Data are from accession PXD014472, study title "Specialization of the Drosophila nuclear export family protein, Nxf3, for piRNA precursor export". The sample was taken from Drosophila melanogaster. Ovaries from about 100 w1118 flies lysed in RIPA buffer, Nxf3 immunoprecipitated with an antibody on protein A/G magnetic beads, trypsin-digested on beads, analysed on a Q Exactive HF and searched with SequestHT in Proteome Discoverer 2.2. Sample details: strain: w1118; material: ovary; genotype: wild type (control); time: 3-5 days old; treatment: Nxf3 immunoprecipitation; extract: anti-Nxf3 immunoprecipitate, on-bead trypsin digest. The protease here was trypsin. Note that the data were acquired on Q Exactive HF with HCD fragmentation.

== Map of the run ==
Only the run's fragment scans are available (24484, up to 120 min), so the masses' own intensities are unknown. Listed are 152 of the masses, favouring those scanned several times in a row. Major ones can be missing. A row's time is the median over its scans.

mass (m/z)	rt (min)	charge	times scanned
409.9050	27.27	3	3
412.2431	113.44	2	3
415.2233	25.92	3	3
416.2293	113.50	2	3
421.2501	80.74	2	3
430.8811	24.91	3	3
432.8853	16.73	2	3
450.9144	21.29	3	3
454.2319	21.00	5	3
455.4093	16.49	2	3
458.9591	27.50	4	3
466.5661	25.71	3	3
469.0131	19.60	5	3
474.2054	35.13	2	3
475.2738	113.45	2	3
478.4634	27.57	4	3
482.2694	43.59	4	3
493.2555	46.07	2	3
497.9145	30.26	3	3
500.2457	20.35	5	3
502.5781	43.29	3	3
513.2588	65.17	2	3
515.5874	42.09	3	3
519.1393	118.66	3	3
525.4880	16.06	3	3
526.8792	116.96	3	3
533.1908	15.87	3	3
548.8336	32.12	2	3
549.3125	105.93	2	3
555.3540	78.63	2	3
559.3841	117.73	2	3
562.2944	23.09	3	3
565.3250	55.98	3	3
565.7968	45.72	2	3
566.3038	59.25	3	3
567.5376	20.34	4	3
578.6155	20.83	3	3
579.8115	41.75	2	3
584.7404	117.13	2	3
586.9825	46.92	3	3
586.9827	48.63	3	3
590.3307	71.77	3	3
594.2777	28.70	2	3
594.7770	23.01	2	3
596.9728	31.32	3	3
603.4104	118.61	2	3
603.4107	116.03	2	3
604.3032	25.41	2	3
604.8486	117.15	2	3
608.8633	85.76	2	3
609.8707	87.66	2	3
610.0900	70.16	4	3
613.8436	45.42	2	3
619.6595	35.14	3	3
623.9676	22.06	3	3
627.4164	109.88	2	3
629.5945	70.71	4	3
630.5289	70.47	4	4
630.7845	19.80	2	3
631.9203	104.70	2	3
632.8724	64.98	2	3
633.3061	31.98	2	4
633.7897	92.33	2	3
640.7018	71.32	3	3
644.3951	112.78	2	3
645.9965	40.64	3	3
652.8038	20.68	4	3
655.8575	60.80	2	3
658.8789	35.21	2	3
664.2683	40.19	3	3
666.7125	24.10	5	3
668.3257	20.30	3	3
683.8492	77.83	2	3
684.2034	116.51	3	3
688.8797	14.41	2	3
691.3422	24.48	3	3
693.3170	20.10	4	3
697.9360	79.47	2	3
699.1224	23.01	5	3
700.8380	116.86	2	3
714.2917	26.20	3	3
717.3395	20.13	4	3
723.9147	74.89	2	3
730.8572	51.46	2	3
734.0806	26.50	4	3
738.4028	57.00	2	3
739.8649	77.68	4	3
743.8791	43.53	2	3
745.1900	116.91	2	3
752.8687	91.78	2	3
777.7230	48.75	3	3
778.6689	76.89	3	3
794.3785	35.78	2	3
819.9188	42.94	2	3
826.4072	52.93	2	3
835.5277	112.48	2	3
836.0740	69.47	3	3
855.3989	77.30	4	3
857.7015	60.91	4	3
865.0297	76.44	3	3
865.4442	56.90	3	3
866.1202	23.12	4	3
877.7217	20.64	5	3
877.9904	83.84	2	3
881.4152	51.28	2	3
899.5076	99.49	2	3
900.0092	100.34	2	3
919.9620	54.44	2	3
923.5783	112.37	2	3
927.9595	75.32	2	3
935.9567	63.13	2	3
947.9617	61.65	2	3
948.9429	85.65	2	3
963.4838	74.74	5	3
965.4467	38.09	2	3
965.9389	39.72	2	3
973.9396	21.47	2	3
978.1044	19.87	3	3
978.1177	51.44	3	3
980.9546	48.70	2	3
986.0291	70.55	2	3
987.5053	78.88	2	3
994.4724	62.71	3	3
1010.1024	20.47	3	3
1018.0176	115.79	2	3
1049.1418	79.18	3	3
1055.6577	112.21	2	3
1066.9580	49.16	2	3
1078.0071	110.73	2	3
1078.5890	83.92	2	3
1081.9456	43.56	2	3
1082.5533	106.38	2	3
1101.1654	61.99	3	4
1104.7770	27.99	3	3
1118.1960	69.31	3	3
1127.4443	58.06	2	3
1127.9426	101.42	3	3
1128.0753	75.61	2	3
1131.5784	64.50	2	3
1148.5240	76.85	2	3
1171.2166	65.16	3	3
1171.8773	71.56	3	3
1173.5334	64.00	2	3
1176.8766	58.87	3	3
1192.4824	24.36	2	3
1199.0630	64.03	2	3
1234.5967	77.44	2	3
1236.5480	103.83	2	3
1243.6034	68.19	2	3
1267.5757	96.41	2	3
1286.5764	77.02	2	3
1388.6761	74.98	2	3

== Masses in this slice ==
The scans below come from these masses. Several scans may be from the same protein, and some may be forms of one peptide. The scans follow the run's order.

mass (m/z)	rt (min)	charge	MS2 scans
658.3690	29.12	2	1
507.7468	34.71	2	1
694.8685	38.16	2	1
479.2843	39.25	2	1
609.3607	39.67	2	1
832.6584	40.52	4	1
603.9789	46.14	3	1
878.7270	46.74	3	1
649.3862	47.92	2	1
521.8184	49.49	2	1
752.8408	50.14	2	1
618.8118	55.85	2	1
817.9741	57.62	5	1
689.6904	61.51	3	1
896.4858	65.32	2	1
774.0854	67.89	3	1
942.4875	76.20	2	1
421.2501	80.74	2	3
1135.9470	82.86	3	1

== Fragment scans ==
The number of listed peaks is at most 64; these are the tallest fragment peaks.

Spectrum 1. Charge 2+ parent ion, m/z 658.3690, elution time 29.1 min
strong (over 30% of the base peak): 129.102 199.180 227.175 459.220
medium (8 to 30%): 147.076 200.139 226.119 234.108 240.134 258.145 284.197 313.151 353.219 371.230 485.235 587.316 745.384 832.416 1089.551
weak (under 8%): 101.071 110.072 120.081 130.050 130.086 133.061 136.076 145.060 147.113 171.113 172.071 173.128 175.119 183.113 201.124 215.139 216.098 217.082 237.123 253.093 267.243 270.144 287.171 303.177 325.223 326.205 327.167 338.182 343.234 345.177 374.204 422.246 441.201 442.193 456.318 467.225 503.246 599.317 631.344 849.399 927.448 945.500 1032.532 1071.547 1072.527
Fragment matches: 147.076: y(1), 234.108: y(2), 459.220: y(4), 587.316: y(5), 745.384: y(7), 832.416: y(8), 945.500: y(9), 1032.532: y(10), 1089.551: y(11), 227.175: b(2), 284.197: b(3), 371.230: b(4), 130.050: y(1)-NH3, 216.098: y(2)-H2O, 217.082: y(2)-NH3, 442.193: y(4)-NH3, 1071.547: y(11)-H2O, 1072.527: y(11)-NH3, 353.219: b(4)-H2O, 199.180: a(2), 343.234: a(4), 145.060: int. GS, 171.113: int. IG, 173.128: int. SL-CO, 183.113: int. SL-H2O, 200.139: int. AK, 201.124: int. SL, 226.119: int. PQ, 240.134: int. IGS-H2O, 258.145: int. IGS, 287.171: int. SAK, 313.151: int. PQS, 345.177: int. GSLS, 374.204: int. SSAK, 101.071: imm. Q
Candidates, best first:
1) LIGSLSSAKPQSQ: secure
Source protein: Protein cup (cup, Q9VMA3)

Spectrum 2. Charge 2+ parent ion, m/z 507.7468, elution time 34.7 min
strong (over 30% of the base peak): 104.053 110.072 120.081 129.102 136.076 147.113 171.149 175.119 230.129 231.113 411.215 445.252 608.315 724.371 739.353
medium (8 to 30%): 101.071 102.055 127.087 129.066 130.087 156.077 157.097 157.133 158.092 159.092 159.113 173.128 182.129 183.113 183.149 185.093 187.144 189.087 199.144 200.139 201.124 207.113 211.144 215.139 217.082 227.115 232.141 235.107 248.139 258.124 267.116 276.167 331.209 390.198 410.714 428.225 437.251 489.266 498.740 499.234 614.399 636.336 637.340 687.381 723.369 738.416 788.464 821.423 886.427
Fragment matches: 175.119: y(1), 232.141: y(2), 331.209: y(3), 445.252: y(4), 608.315: y(5), 739.353: y(6), 886.427: y(7), 158.092: y(1)-NH3, 428.225: y(4)-NH3, 258.124: b(2)-H2O, 101.071: a(1), 248.139: a(2), 498.740: precursor-H2O++, 499.234: precursor-NH3++, 129.102: int. VG-CO, 157.097: int. VG, 104.053: imm. M, 120.081: imm. F, 136.076: imm. Y
Candidates, best first:
1) QFMYNVGR: secure
Source protein: LD43819p (Dmel\CG1416, Q9V9Q4)

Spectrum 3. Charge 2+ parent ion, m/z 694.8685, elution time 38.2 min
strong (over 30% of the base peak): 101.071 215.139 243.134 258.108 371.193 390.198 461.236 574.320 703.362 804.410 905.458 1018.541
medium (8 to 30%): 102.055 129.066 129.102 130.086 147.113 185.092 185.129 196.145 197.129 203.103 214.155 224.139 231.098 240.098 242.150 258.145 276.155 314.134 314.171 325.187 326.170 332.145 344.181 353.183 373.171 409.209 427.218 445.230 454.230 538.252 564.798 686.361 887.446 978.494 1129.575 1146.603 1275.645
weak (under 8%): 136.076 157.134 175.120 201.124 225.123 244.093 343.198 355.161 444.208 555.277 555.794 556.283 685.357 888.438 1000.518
Fragment matches: 175.120: y(1), 804.410: y(6), 905.458: y(7), 1018.541: y(8), 1146.603: y(9), 243.134: b(2), 371.193: b(3), 887.446: y(7)-H2O, 888.438: y(7)-NH3, 1000.518: y(8)-H2O, 1129.575: y(9)-NH3, 564.798: y(9)-H2O++, 225.123: b(2)-H2O, 353.183: b(3)-H2O, 102.055: a(1), 215.139: a(2), 343.198: a(3), 686.361: precursor-NH3++, 214.155: int. LQ-CO, 242.150: int. LQ, 101.071: imm. Q, 136.076: imm. Y
Candidates, best first:
1) ELQLTSEHLYR: favoured
Source protein: Protein winged eye (wge, Q3LHL9), if the peptide is right

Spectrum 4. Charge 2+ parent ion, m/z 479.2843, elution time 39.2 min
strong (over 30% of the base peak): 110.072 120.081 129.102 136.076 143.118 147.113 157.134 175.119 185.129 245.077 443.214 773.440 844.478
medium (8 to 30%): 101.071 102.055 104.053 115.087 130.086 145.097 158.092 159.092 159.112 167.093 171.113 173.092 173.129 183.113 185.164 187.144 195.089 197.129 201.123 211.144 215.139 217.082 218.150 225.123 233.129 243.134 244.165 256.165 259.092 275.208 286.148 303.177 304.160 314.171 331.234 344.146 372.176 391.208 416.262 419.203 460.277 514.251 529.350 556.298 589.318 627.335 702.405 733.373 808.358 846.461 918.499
Fragment matches: 147.113: y(1), 218.150: y(2), 331.234: y(3), 460.277: y(4), 589.318: y(5), 702.405: y(6), 773.440: y(7), 844.478: y(8), 185.129: b(2), 256.165: b(3), 627.335: b(6), 129.102: y(1)-H2O, 130.086: y(1)-NH3, 201.123: y(2)-NH3, 157.134: a(2), 314.171: int. AIE, 372.176: int. IEE, 443.214: int. AIEE, 102.055: imm. E
Candidates, best first:
1) IAAIEELAK: secure
Source protein: Exosome complex component RRP40 (Rrp40, Q8IPX7)

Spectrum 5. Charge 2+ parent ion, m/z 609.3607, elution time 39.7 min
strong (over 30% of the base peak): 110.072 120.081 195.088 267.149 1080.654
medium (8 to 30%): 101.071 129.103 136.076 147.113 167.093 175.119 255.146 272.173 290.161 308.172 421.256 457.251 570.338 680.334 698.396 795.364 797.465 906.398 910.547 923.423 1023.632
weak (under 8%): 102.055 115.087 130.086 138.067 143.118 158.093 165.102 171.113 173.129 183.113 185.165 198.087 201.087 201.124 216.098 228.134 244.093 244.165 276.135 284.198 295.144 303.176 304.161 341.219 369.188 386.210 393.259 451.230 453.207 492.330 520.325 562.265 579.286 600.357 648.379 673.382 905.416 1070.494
Fragment matches: 175.119: y(1), 272.173: y(2), 457.251: y(4), 570.338: y(5), 698.396: y(6), 797.465: y(7), 910.547: y(8), 1023.632: y(9), 1080.654: y(10), 195.088: b(2), 308.172: b(3), 421.256: b(4), 520.325: b(5), 648.379: b(6), 158.093: y(1)-NH3, 255.146: y(2)-NH3, 369.188: y(3)-NH3, 290.161: b(3)-H2O, 167.093: a(2), 393.259: a(4), 492.330: a(5), 600.357: precursor-H2O++, 143.118: int. GL-CO, 171.113: int. GL, 228.134: int. VQ, 284.198: int. GLL, 341.219: int. LVQ, 101.071: imm. Q, 110.072: imm. H
Candidates, best first:
1) HGLLVQLANPR: secure
Source protein: Protein cup (cup, Q9VMA3)

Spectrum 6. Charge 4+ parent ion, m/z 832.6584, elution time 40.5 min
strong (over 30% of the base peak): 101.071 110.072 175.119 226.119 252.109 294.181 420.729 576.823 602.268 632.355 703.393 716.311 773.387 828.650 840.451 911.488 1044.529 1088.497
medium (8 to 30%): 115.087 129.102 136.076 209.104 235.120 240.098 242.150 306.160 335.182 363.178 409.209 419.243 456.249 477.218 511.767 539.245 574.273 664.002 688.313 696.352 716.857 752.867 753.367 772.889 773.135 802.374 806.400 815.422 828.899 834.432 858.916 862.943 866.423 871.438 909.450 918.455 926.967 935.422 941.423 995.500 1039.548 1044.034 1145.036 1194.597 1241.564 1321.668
Fragment matches: 175.119: y(1), 306.160: y(2), 419.243: y(3), 632.355: y(5), 703.393: y(6), 840.451: y(7), 420.729: y(7)++, 911.488: y(8), 456.249: y(8)++, 1039.548: y(9), 576.823: y(10)++, 806.400: y(14)++, 862.943: y(15)++, 926.967: y(16)++, 995.500: y(17)++, 664.002: y(17)+++, 1044.034: y(18)++, 696.352: y(18)+++, 871.438: y(23)+++, 909.450: y(24)+++, 772.889: y(27)++++, 240.098: b(2), 602.268: b(5), 716.311: b(6), 941.423: b(8), 1241.564: b(11), 802.374: b(14)++, 858.916: b(15)++, 1088.497: b(19)++, 1145.036: b(20)++, 511.767: y(9)-NH3++, 918.455: y(16)-NH3++, 574.273: a(5), 688.313: a(6), 209.104: int. AH, 226.119: int. QP, 235.120: int. PH, 242.150: int. QL, 252.109: int. HN, 363.178: int. PQH, 477.218: int. PQHN, 101.071: imm. Q, 110.072: imm. H, 773.135: y(27)++++ iso1, 773.387: y(27)++++ iso2, 1044.529: y(18)++ iso1
Candidates, best first:
1) (pyro)-QQPQHNPQTQAPHQLSQEDLQAHANVIMR: secure
Source protein: Protein cup (cup, Q9VMA3)

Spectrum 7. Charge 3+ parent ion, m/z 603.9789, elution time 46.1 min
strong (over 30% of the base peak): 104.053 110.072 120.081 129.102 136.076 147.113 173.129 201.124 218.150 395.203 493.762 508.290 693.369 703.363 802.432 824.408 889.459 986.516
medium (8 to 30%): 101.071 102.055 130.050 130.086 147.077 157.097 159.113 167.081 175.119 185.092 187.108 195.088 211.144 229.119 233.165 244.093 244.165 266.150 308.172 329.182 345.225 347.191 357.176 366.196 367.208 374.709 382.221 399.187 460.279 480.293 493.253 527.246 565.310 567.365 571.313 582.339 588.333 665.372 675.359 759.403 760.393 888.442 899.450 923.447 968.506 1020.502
Fragment matches: 147.113: y(1), 218.150: y(2), 347.191: y(3), 460.279: y(4), 588.333: y(5), 703.363: y(6), 802.432: y(7), 889.459: y(8), 986.516: y(9), 493.762: y(9)++, 201.124: b(2), 395.203: b(4), 508.290: b(5), 565.310: b(6), 693.369: b(7), 824.408: b(8), 129.102: y(1)-H2O, 130.086: y(1)-NH3, 329.182: y(3)-H2O, 571.313: y(5)-NH3, 968.506: y(9)-H2O, 675.359: b(7)-H2O, 173.129: a(2), 367.208: a(4), 480.293: a(5), 665.372: a(7), 157.097: int. PS-CO, 159.113: int. SV-CO, 167.081: int. PS-H2O, 185.092: int. PS, 187.108: int. SV, 195.088: int. GH, 244.093: int. DQ, 308.172: int. LGH, 357.176: int. DQL, 399.187: int. PSVD, 527.246: int. PSVDQ, 101.071: imm. Q, 102.055: imm. E, 104.053: imm. M, 110.072: imm. H
Candidates, best first:
1) SLGHIGQMPSVDQLEAK: secure
Source protein: Protein cup (cup, Q9VMA3)

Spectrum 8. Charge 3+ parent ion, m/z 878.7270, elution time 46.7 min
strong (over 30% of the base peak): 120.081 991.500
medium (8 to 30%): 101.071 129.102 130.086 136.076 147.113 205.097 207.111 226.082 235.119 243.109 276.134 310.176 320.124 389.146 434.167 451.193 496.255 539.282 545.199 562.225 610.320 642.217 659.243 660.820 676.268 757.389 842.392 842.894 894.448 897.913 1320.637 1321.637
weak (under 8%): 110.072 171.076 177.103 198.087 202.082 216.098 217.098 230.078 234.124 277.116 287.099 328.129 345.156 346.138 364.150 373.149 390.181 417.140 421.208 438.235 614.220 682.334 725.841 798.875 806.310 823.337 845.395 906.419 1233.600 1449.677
Fragment matches: 147.113: y(1), 310.176: y(2), 438.235: y(3), 539.282: y(4), 610.320: y(5), 757.389: y(6), 894.448: y(7), 991.500: y(8), 496.255: y(8)++, 1233.600: y(10), 1320.637: y(11), 660.820: y(11)++, 1449.677: y(12), 798.875: y(13)++, 842.392: y(14)++, 906.419: y(15)++, 205.097: b(2), 320.124: b(3), 434.167: b(4), 562.225: b(5), 676.268: b(6), 823.337: b(7), 129.102: y(1)-H2O, 130.086: y(1)-NH3, 421.208: y(3)-NH3, 897.913: y(15)-NH3++, 417.140: b(4)-NH3, 545.199: b(5)-NH3, 659.243: b(6)-NH3, 806.310: b(7)-NH3, 177.103: a(2), 198.087: int. QS-H2O, 202.082: int. SN, 216.098: int. QS, 230.078: int. DN, 235.119: int. PH, 243.109: int. NQ, 276.134: int. FQ, 277.116: int. FE, 287.099: int. GDN, 346.138: int. SFE-H2O, 364.150: int. SFE, 682.334: int. PHFATQ, 101.071: imm. Q, 110.072: imm. H, 120.081: imm. F, 136.076: imm. Y, 842.894: y(14)++ iso1, 1321.637: y(11) iso1
Candidates, best first:
1) FGDNQNFQSFESNQPHFATQYK: secure
Source protein: Protein cup (cup, Q9VMA3)

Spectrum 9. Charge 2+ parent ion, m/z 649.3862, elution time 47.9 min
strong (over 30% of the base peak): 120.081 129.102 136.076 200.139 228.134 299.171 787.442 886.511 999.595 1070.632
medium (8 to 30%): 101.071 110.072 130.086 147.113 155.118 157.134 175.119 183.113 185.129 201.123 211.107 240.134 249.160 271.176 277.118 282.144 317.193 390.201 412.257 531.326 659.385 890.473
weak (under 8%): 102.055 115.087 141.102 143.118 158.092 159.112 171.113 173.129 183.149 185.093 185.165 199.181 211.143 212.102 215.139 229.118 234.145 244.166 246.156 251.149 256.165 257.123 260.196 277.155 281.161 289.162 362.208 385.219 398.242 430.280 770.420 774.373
Fragment matches: 175.119: y(1), 246.156: y(2), 317.193: y(3), 430.280: y(4), 531.326: y(5), 659.385: y(6), 787.442: y(7), 886.511: y(8), 999.595: y(9), 1070.632: y(10), 228.134: b(2), 299.171: b(3), 412.257: b(4), 158.092: y(1)-NH3, 770.420: y(7)-NH3, 385.219: y(7)-H2O++, 211.107: b(2)-NH3, 281.161: b(3)-H2O, 282.144: b(3)-NH3, 200.139: a(2), 271.176: a(3), 157.134: int. LA-CO, 185.129: int. LA, 215.139: int. TL, 256.165: int. LAA, 257.123: int. QQ, 101.071: imm. Q
Candidates, best first:
1) NLAIVQQTLAAR: secure
Source protein: Protein cup (cup, Q9VMA3)

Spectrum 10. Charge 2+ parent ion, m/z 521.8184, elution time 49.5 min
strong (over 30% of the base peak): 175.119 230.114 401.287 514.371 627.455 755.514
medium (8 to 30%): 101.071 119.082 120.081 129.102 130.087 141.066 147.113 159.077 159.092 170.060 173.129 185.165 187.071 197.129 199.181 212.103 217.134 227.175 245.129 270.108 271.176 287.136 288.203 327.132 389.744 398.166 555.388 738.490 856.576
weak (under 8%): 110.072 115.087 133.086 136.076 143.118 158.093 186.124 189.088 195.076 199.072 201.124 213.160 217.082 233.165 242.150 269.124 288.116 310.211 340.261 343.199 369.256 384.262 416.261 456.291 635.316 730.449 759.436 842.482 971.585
Fragment matches: 175.119: y(1), 288.203: y(2), 401.287: y(3), 514.371: y(4), 627.455: y(5), 755.514: y(6), 971.585: y(8), 187.071: b(2), 288.116: b(3), 158.093: y(1)-NH3, 271.176: y(2)-NH3, 384.262: y(3)-NH3, 738.490: y(6)-NH3, 270.108: b(3)-H2O, 398.166: b(4)-H2O, 159.077: a(2), 189.088: int. DT-CO, 199.072: int. DT-H2O, 199.181: int. LL-CO, 212.103: int. TQ-H2O, 217.082: int. DT, 227.175: int. LL, 230.114: int. TQ, 242.150: int. QL, 340.261: int. LLL, 343.199: int. TQL, 101.071: imm. Q
Candidates, best first:
1) ADTQLLLLR: secure
Source protein: Protein cup (cup, Q9VMA3)

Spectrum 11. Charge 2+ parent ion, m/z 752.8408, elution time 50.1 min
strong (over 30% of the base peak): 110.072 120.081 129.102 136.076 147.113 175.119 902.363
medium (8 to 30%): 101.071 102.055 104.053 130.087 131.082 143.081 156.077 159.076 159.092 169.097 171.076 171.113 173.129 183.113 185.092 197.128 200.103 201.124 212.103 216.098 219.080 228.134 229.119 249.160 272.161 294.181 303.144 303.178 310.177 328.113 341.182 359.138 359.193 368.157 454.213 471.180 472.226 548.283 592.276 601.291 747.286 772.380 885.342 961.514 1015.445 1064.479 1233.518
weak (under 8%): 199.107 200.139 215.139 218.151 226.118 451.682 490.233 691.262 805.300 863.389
Fragment matches: 156.077: y(1), 303.144: y(2), 691.262: y(6), 805.300: y(7), 902.363: y(8), 451.682: y(8)++, 1015.445: y(9), 1233.518: y(11), 159.076: b(2), 272.161: b(3), 359.193: b(4), 490.233: b(5), 885.342: y(8)-NH3, 341.182: b(4)-H2O, 472.226: b(5)-H2O, 131.082: a(2), 471.180: int. PNSGD, 102.055: imm. E, 104.053: imm. M, 110.072: imm. H, 120.081: imm. F
Candidates, best first:
1) SAISMLPNSGDEFH: secure
Source protein: Protein cup (cup, Q9VMA3)

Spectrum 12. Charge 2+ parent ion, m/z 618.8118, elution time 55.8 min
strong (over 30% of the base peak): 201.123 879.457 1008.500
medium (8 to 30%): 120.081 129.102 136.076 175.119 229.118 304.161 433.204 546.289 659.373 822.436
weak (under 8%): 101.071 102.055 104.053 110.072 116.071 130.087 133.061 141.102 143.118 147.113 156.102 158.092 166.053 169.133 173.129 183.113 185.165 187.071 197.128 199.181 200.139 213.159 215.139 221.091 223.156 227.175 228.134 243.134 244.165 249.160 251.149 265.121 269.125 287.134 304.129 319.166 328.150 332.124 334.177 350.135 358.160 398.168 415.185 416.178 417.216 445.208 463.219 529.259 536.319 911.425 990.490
Fragment matches: 175.119: y(1), 304.161: y(2), 433.204: y(3), 546.289: y(4), 659.373: y(5), 822.436: y(6), 879.457: y(7), 1008.500: y(8), 229.118: b(2), 358.160: b(3), 415.185: b(4), 158.092: y(1)-NH3, 287.134: y(2)-NH3, 416.178: y(3)-NH3, 529.259: y(4)-NH3, 990.490: y(8)-H2O, 201.123: a(2), 187.071: int. EG, 199.181: int. LL-CO, 215.139: int. IE-CO, 221.091: int. GY, 227.175: int. LL, 243.134: int. IE, 332.124: int. EGY-H2O, 334.177: int. GYL, 350.135: int. EGY, 463.219: int. IEGY, 102.055: imm. E, 136.076: imm. Y
Candidates, best first:
1) DIEGYLLEER: secure
Source protein: SD11339p (CG15820, Q8IGA3)

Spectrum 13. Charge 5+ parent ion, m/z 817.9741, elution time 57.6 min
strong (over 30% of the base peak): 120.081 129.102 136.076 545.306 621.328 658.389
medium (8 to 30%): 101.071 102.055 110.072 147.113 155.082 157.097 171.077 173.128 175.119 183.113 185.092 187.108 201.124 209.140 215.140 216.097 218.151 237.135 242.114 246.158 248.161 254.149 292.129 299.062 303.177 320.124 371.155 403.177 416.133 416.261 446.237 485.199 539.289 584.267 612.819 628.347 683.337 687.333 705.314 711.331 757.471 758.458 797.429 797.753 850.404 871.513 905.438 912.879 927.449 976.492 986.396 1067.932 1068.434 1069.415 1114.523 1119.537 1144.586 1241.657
Fragment matches: -
Candidates, best first: no peptide assigned

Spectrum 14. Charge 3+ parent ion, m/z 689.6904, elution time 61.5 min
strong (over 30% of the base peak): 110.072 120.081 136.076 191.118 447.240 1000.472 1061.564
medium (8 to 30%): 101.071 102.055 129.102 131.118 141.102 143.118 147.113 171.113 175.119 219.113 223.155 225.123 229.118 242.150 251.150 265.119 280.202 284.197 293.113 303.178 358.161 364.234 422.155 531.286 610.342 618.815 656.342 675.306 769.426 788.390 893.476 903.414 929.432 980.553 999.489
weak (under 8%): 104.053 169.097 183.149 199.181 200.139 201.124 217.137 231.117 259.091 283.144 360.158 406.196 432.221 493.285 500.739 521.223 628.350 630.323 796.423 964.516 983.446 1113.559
Fragment matches: 175.119: y(1), 303.178: y(3), 610.342: y(6), 796.423: y(7), 893.476: y(8), 447.240: y(8)++, 964.516: y(9), 1061.564: y(10), 531.286: y(10)++, 242.150: b(2), 225.123: b(2)-NH3, 358.161: int. EEV, 360.158: int. EVM, 422.155: int. YEE, 521.223: int. YEEV, 101.071: imm. Q, 102.055: imm. E, 104.053: imm. M, 110.072: imm. H, 136.076: imm. Y
Candidates, best first:
1) LQYEEVMIPAPWGHIAGR: probable
Source protein: SD11339p (CG15820, Q8IGA3)

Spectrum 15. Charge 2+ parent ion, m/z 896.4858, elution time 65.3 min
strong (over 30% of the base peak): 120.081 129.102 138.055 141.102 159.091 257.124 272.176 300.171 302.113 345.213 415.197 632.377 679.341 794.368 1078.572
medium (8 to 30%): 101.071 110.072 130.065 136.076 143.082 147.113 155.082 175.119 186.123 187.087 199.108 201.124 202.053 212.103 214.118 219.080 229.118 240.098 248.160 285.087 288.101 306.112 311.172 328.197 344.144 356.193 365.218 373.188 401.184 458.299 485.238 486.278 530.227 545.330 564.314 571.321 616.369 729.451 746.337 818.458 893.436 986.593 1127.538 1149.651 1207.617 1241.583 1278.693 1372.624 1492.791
Fragment matches: 147.113: y(1), 248.160: y(2), 345.213: y(3), 458.299: y(4), 545.330: y(5), 616.369: y(6), 729.451: y(7), 986.593: y(10), 1149.651: y(11), 1278.693: y(12), 1492.791: y(14), 300.171: b(2), 415.197: b(3), 129.102: y(1)-H2O, 272.176: a(2), 344.144: int. DVE, 401.184: int. WDV, 530.227: int. WDVE, 136.076: imm. Y, 159.091: imm. W
Candidates, best first:
1) IWDVEYGTVIASIPTK: secure
Source protein: Eukaryotic translation initiation factor 3 subunit I (eIF3i, O02195)
Probably mixed in: AANVEVEPYWPGLFAK, charge 2, m/z 895.96; its peaks: 143.082: b(2), 257.124: b(3), 356.193: b(4), 365.218: y(3), 485.238: b(5), 632.377: y(6), 818.458: y(7), 1078.572: y(9), 1207.617: y(10)

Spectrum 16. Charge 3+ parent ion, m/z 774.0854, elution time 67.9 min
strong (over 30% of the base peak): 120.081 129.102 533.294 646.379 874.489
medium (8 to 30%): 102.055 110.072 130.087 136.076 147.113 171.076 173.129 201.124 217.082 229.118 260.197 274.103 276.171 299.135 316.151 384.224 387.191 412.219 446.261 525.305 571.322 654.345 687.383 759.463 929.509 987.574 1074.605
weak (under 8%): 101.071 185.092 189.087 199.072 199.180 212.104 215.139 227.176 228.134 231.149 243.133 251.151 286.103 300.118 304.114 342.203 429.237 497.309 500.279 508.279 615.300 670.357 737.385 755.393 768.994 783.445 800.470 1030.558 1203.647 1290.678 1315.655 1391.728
Fragment matches: 147.113: y(1), 260.197: y(2), 446.261: y(4), 533.294: y(5), 646.379: y(6), 759.463: y(7), 874.489: y(8), 987.574: y(9), 1074.605: y(10), 1203.647: y(11), 1290.678: y(12), 1391.728: y(13), 276.171: b(2), 687.383: b(6), 800.470: b(7), 929.509: b(8), 1030.558: b(9), 129.102: y(1)-H2O, 130.087: y(1)-NH3, 429.237: y(4)-NH3, 670.357: b(6)-NH3, 783.445: b(7)-NH3, 1315.655: b(12)-H2O, 171.076: int. TS-H2O, 173.129: int. SL-CO, 185.092: int. PS, 189.087: int. TS, 199.072: int. SE-H2O, 199.180: int. LL-CO, 201.124: int. SL, 215.139: int. LE-CO, 217.082: int. SE, 227.176: int. LL, 228.134: int. NL, 229.118: int. LD, 243.133: int. LE, 274.103: int. SGE, 286.103: int. SES-H2O, 299.135: int. PSN, 304.114: int. SES, 316.151: int. SLD, 342.203: int. LDL, 387.191: int. LSGE, 412.219: int. PSNL, 525.305: int. PSNLL, 654.345: int. PSNLLE, 102.055: imm. E, 120.081: imm. F
Candidates, best first:
1) FKPSNLLETSESLDLLSGEIK: secure
Source protein: LD30122p (Vap33, Q9W4N8)

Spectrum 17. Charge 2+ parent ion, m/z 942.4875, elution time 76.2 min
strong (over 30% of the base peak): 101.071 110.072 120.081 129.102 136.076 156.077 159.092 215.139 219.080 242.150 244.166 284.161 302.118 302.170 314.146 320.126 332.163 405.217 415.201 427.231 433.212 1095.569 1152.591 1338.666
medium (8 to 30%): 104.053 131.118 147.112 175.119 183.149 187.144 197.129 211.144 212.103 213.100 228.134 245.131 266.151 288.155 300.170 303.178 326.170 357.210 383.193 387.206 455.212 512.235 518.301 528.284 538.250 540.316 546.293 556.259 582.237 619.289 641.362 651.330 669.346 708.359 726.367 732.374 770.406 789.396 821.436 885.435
Fragment matches: 156.077: y(1), 213.100: y(2), 314.146: y(3), 427.231: y(4), 540.316: y(5), 641.362: y(6), 770.406: y(7), 885.435: y(8), 1095.569: y(10), 1152.591: y(11), 1338.666: y(12), 215.139: b(2), 302.170: b(3), 433.212: b(4), 546.293: b(5), 732.374: b(6), 789.396: b(7), 197.129: b(2)-H2O, 284.161: b(3)-H2O, 415.201: b(4)-H2O, 528.284: b(5)-H2O, 187.144: a(2), 405.217: a(4), 518.301: a(5), 183.149: int. PL-CO, 211.144: int. PL, 219.080: int. SM, 245.131: int. ML, 300.170: int. LW, 302.118: int. TSM-H2O, 320.126: int. TSM, 326.170: int. PLD, 332.163: int. SML, 383.193: int. GPLD, 455.212: int. PLDE, 556.259: int. PLDET, 669.346: int. PLDETI, 104.053: imm. M, 110.072: imm. H, 159.092: imm. W
Candidates, best first:
1) ITSMLWGPLDETIITGH: secure
Source protein: Eukaryotic translation initiation factor 3 subunit I (eIF3i, O02195)

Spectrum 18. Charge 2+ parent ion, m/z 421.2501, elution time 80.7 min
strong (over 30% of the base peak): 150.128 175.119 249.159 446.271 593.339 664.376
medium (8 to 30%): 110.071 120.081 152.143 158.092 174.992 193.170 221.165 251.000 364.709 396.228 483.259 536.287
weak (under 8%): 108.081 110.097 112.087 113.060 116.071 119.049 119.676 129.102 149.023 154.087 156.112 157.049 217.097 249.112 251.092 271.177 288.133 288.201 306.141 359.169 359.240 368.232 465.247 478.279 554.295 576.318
Fragment matches: 175.119: y(1), 288.201: y(2), 359.240: y(3), 446.271: y(4), 396.228: b(3), 483.259: b(4), 554.295: b(5), 158.092: y(1)-NH3, 271.177: y(2)-NH3, 465.247: b(4)-H2O, 536.287: b(5)-H2O, 368.232: a(3), 112.087: imm. R-NH3
Candidates, best first:
1) (pyro)-QKRSALR: outside chance
Source protein: Protein winged eye (wge, Q3LHL9), if the peptide is right

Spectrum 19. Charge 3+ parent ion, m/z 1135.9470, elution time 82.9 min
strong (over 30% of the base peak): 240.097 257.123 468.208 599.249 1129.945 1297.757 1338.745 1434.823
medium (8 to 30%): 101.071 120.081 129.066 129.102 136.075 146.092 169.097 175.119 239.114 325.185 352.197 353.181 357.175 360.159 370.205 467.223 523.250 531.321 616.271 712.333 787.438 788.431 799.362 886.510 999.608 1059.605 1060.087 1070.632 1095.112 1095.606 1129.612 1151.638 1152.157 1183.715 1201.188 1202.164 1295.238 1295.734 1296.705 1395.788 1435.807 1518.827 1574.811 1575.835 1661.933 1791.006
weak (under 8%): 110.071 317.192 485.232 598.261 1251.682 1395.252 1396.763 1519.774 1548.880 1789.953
Fragment matches: 175.119: y(1), 317.192: y(3), 531.321: y(5), 787.438: y(7), 886.510: y(8), 999.608: y(9), 1070.632: y(10), 1183.715: y(11), 1297.757: y(12), 1434.823: y(13), 1661.933: y(15), 1059.605: y(19)++, 1095.112: y(20)++, 1151.638: y(21)++, 1201.188: y(22)++, 1295.238: y(24)++, 1338.745: y(25)++, 257.123: b(2), 370.205: b(3), 485.232: b(4), 616.271: b(5), 239.114: b(2)-H2O, 240.097: b(2)-NH3, 352.197: b(3)-H2O, 353.181: b(3)-NH3, 467.223: b(4)-H2O, 468.208: b(4)-NH3, 598.261: b(5)-H2O, 599.249: b(5)-NH3, 712.333: b(6)-NH3, 799.362: b(7)-NH3, 101.071: a(1), 1129.612: precursor-H2O+++, 1129.945: precursor-NH3+++, 357.175: int. QLD, 360.159: int. LDM, 110.071: imm. H, 1095.606: y(20)++ iso1, 1295.734: y(24)++ iso1
Candidates, best first:
1) QQLDMLSSTVIASQLQNLHNLAIVQQTLAAR isolated at M+1: favoured
2) QQLDMLSSTVIASQLQ(deam)NLHNLAIVQQTLAAR: outside chance
3) QQLDMLSSTVIASQLQN(deam)LHNLAIVQQTLAAR: outside chance
Source protein: Protein cup (cup, Q9VMA3), if the peptide is right

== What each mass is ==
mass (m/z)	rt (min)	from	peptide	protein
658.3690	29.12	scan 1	LIGSLSSAKPQSQ	cup
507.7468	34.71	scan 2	QFMYNVGR	LD43819p (Q9V9Q4)
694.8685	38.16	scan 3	ELQLTSEHLYR (uncertain)	wge, if the peptide is right
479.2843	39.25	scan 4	IAAIEELAK	Rrp40
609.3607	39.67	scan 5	HGLLVQLANPR	cup
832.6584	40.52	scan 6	(pyro)-QQPQHNPQTQAPHQLSQEDLQAHANVIMR	cup
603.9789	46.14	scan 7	SLGHIGQMPSVDQLEAK	cup
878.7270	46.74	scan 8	FGDNQNFQSFESNQPHFATQYK	cup
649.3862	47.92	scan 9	NLAIVQQTLAAR	cup
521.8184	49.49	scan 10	ADTQLLLLR	cup
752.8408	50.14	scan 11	SAISMLPNSGDEFH	cup
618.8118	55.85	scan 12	DIEGYLLEER	SD11339p (Q8IGA3)
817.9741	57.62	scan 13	not assigned	-
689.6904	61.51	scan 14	LQYEEVMIPAPWGHIAGR	SD11339p (Q8IGA3)
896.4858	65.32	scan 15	IWDVEYGTVIASIPTK	eIF3i
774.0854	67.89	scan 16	FKPSNLLETSESLDLLSGEIK	Vap33
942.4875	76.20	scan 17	ITSMLWGPLDETIITGH	eIF3i
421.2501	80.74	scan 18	(pyro)-QKRSALR (only a guess)	wge, if the peptide is right
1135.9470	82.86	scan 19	QQLDMLSSTVIASQLQNLHNLAIVQQTLAAR isolated at M+1 (uncertain)	cup, if the peptide is right

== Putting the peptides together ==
- Scans 1, 5, 6, 7, 8, 9, 10 and 11: 8 peptides of Protein cup (cup, Q9VMA3). These scans cover residues 751-767, 790-802, 852-860, 869-879, 925-965, 1042-1063 and 1104-1117 of its 1117 residues. Scan 19 may belong here too.
- Scans 12 and 14: 2 peptides of SD11339p (CG15820, Q8IGA3). These scans cover residues 5-22 and 145-154 of its 308 residues.
- Scans 15 and 17: 2 peptides of Eukaryotic translation initiation factor 3 subunit I (eIF3i, O02195). These scans cover residues 78-93 and 150-166 of its 326 residues.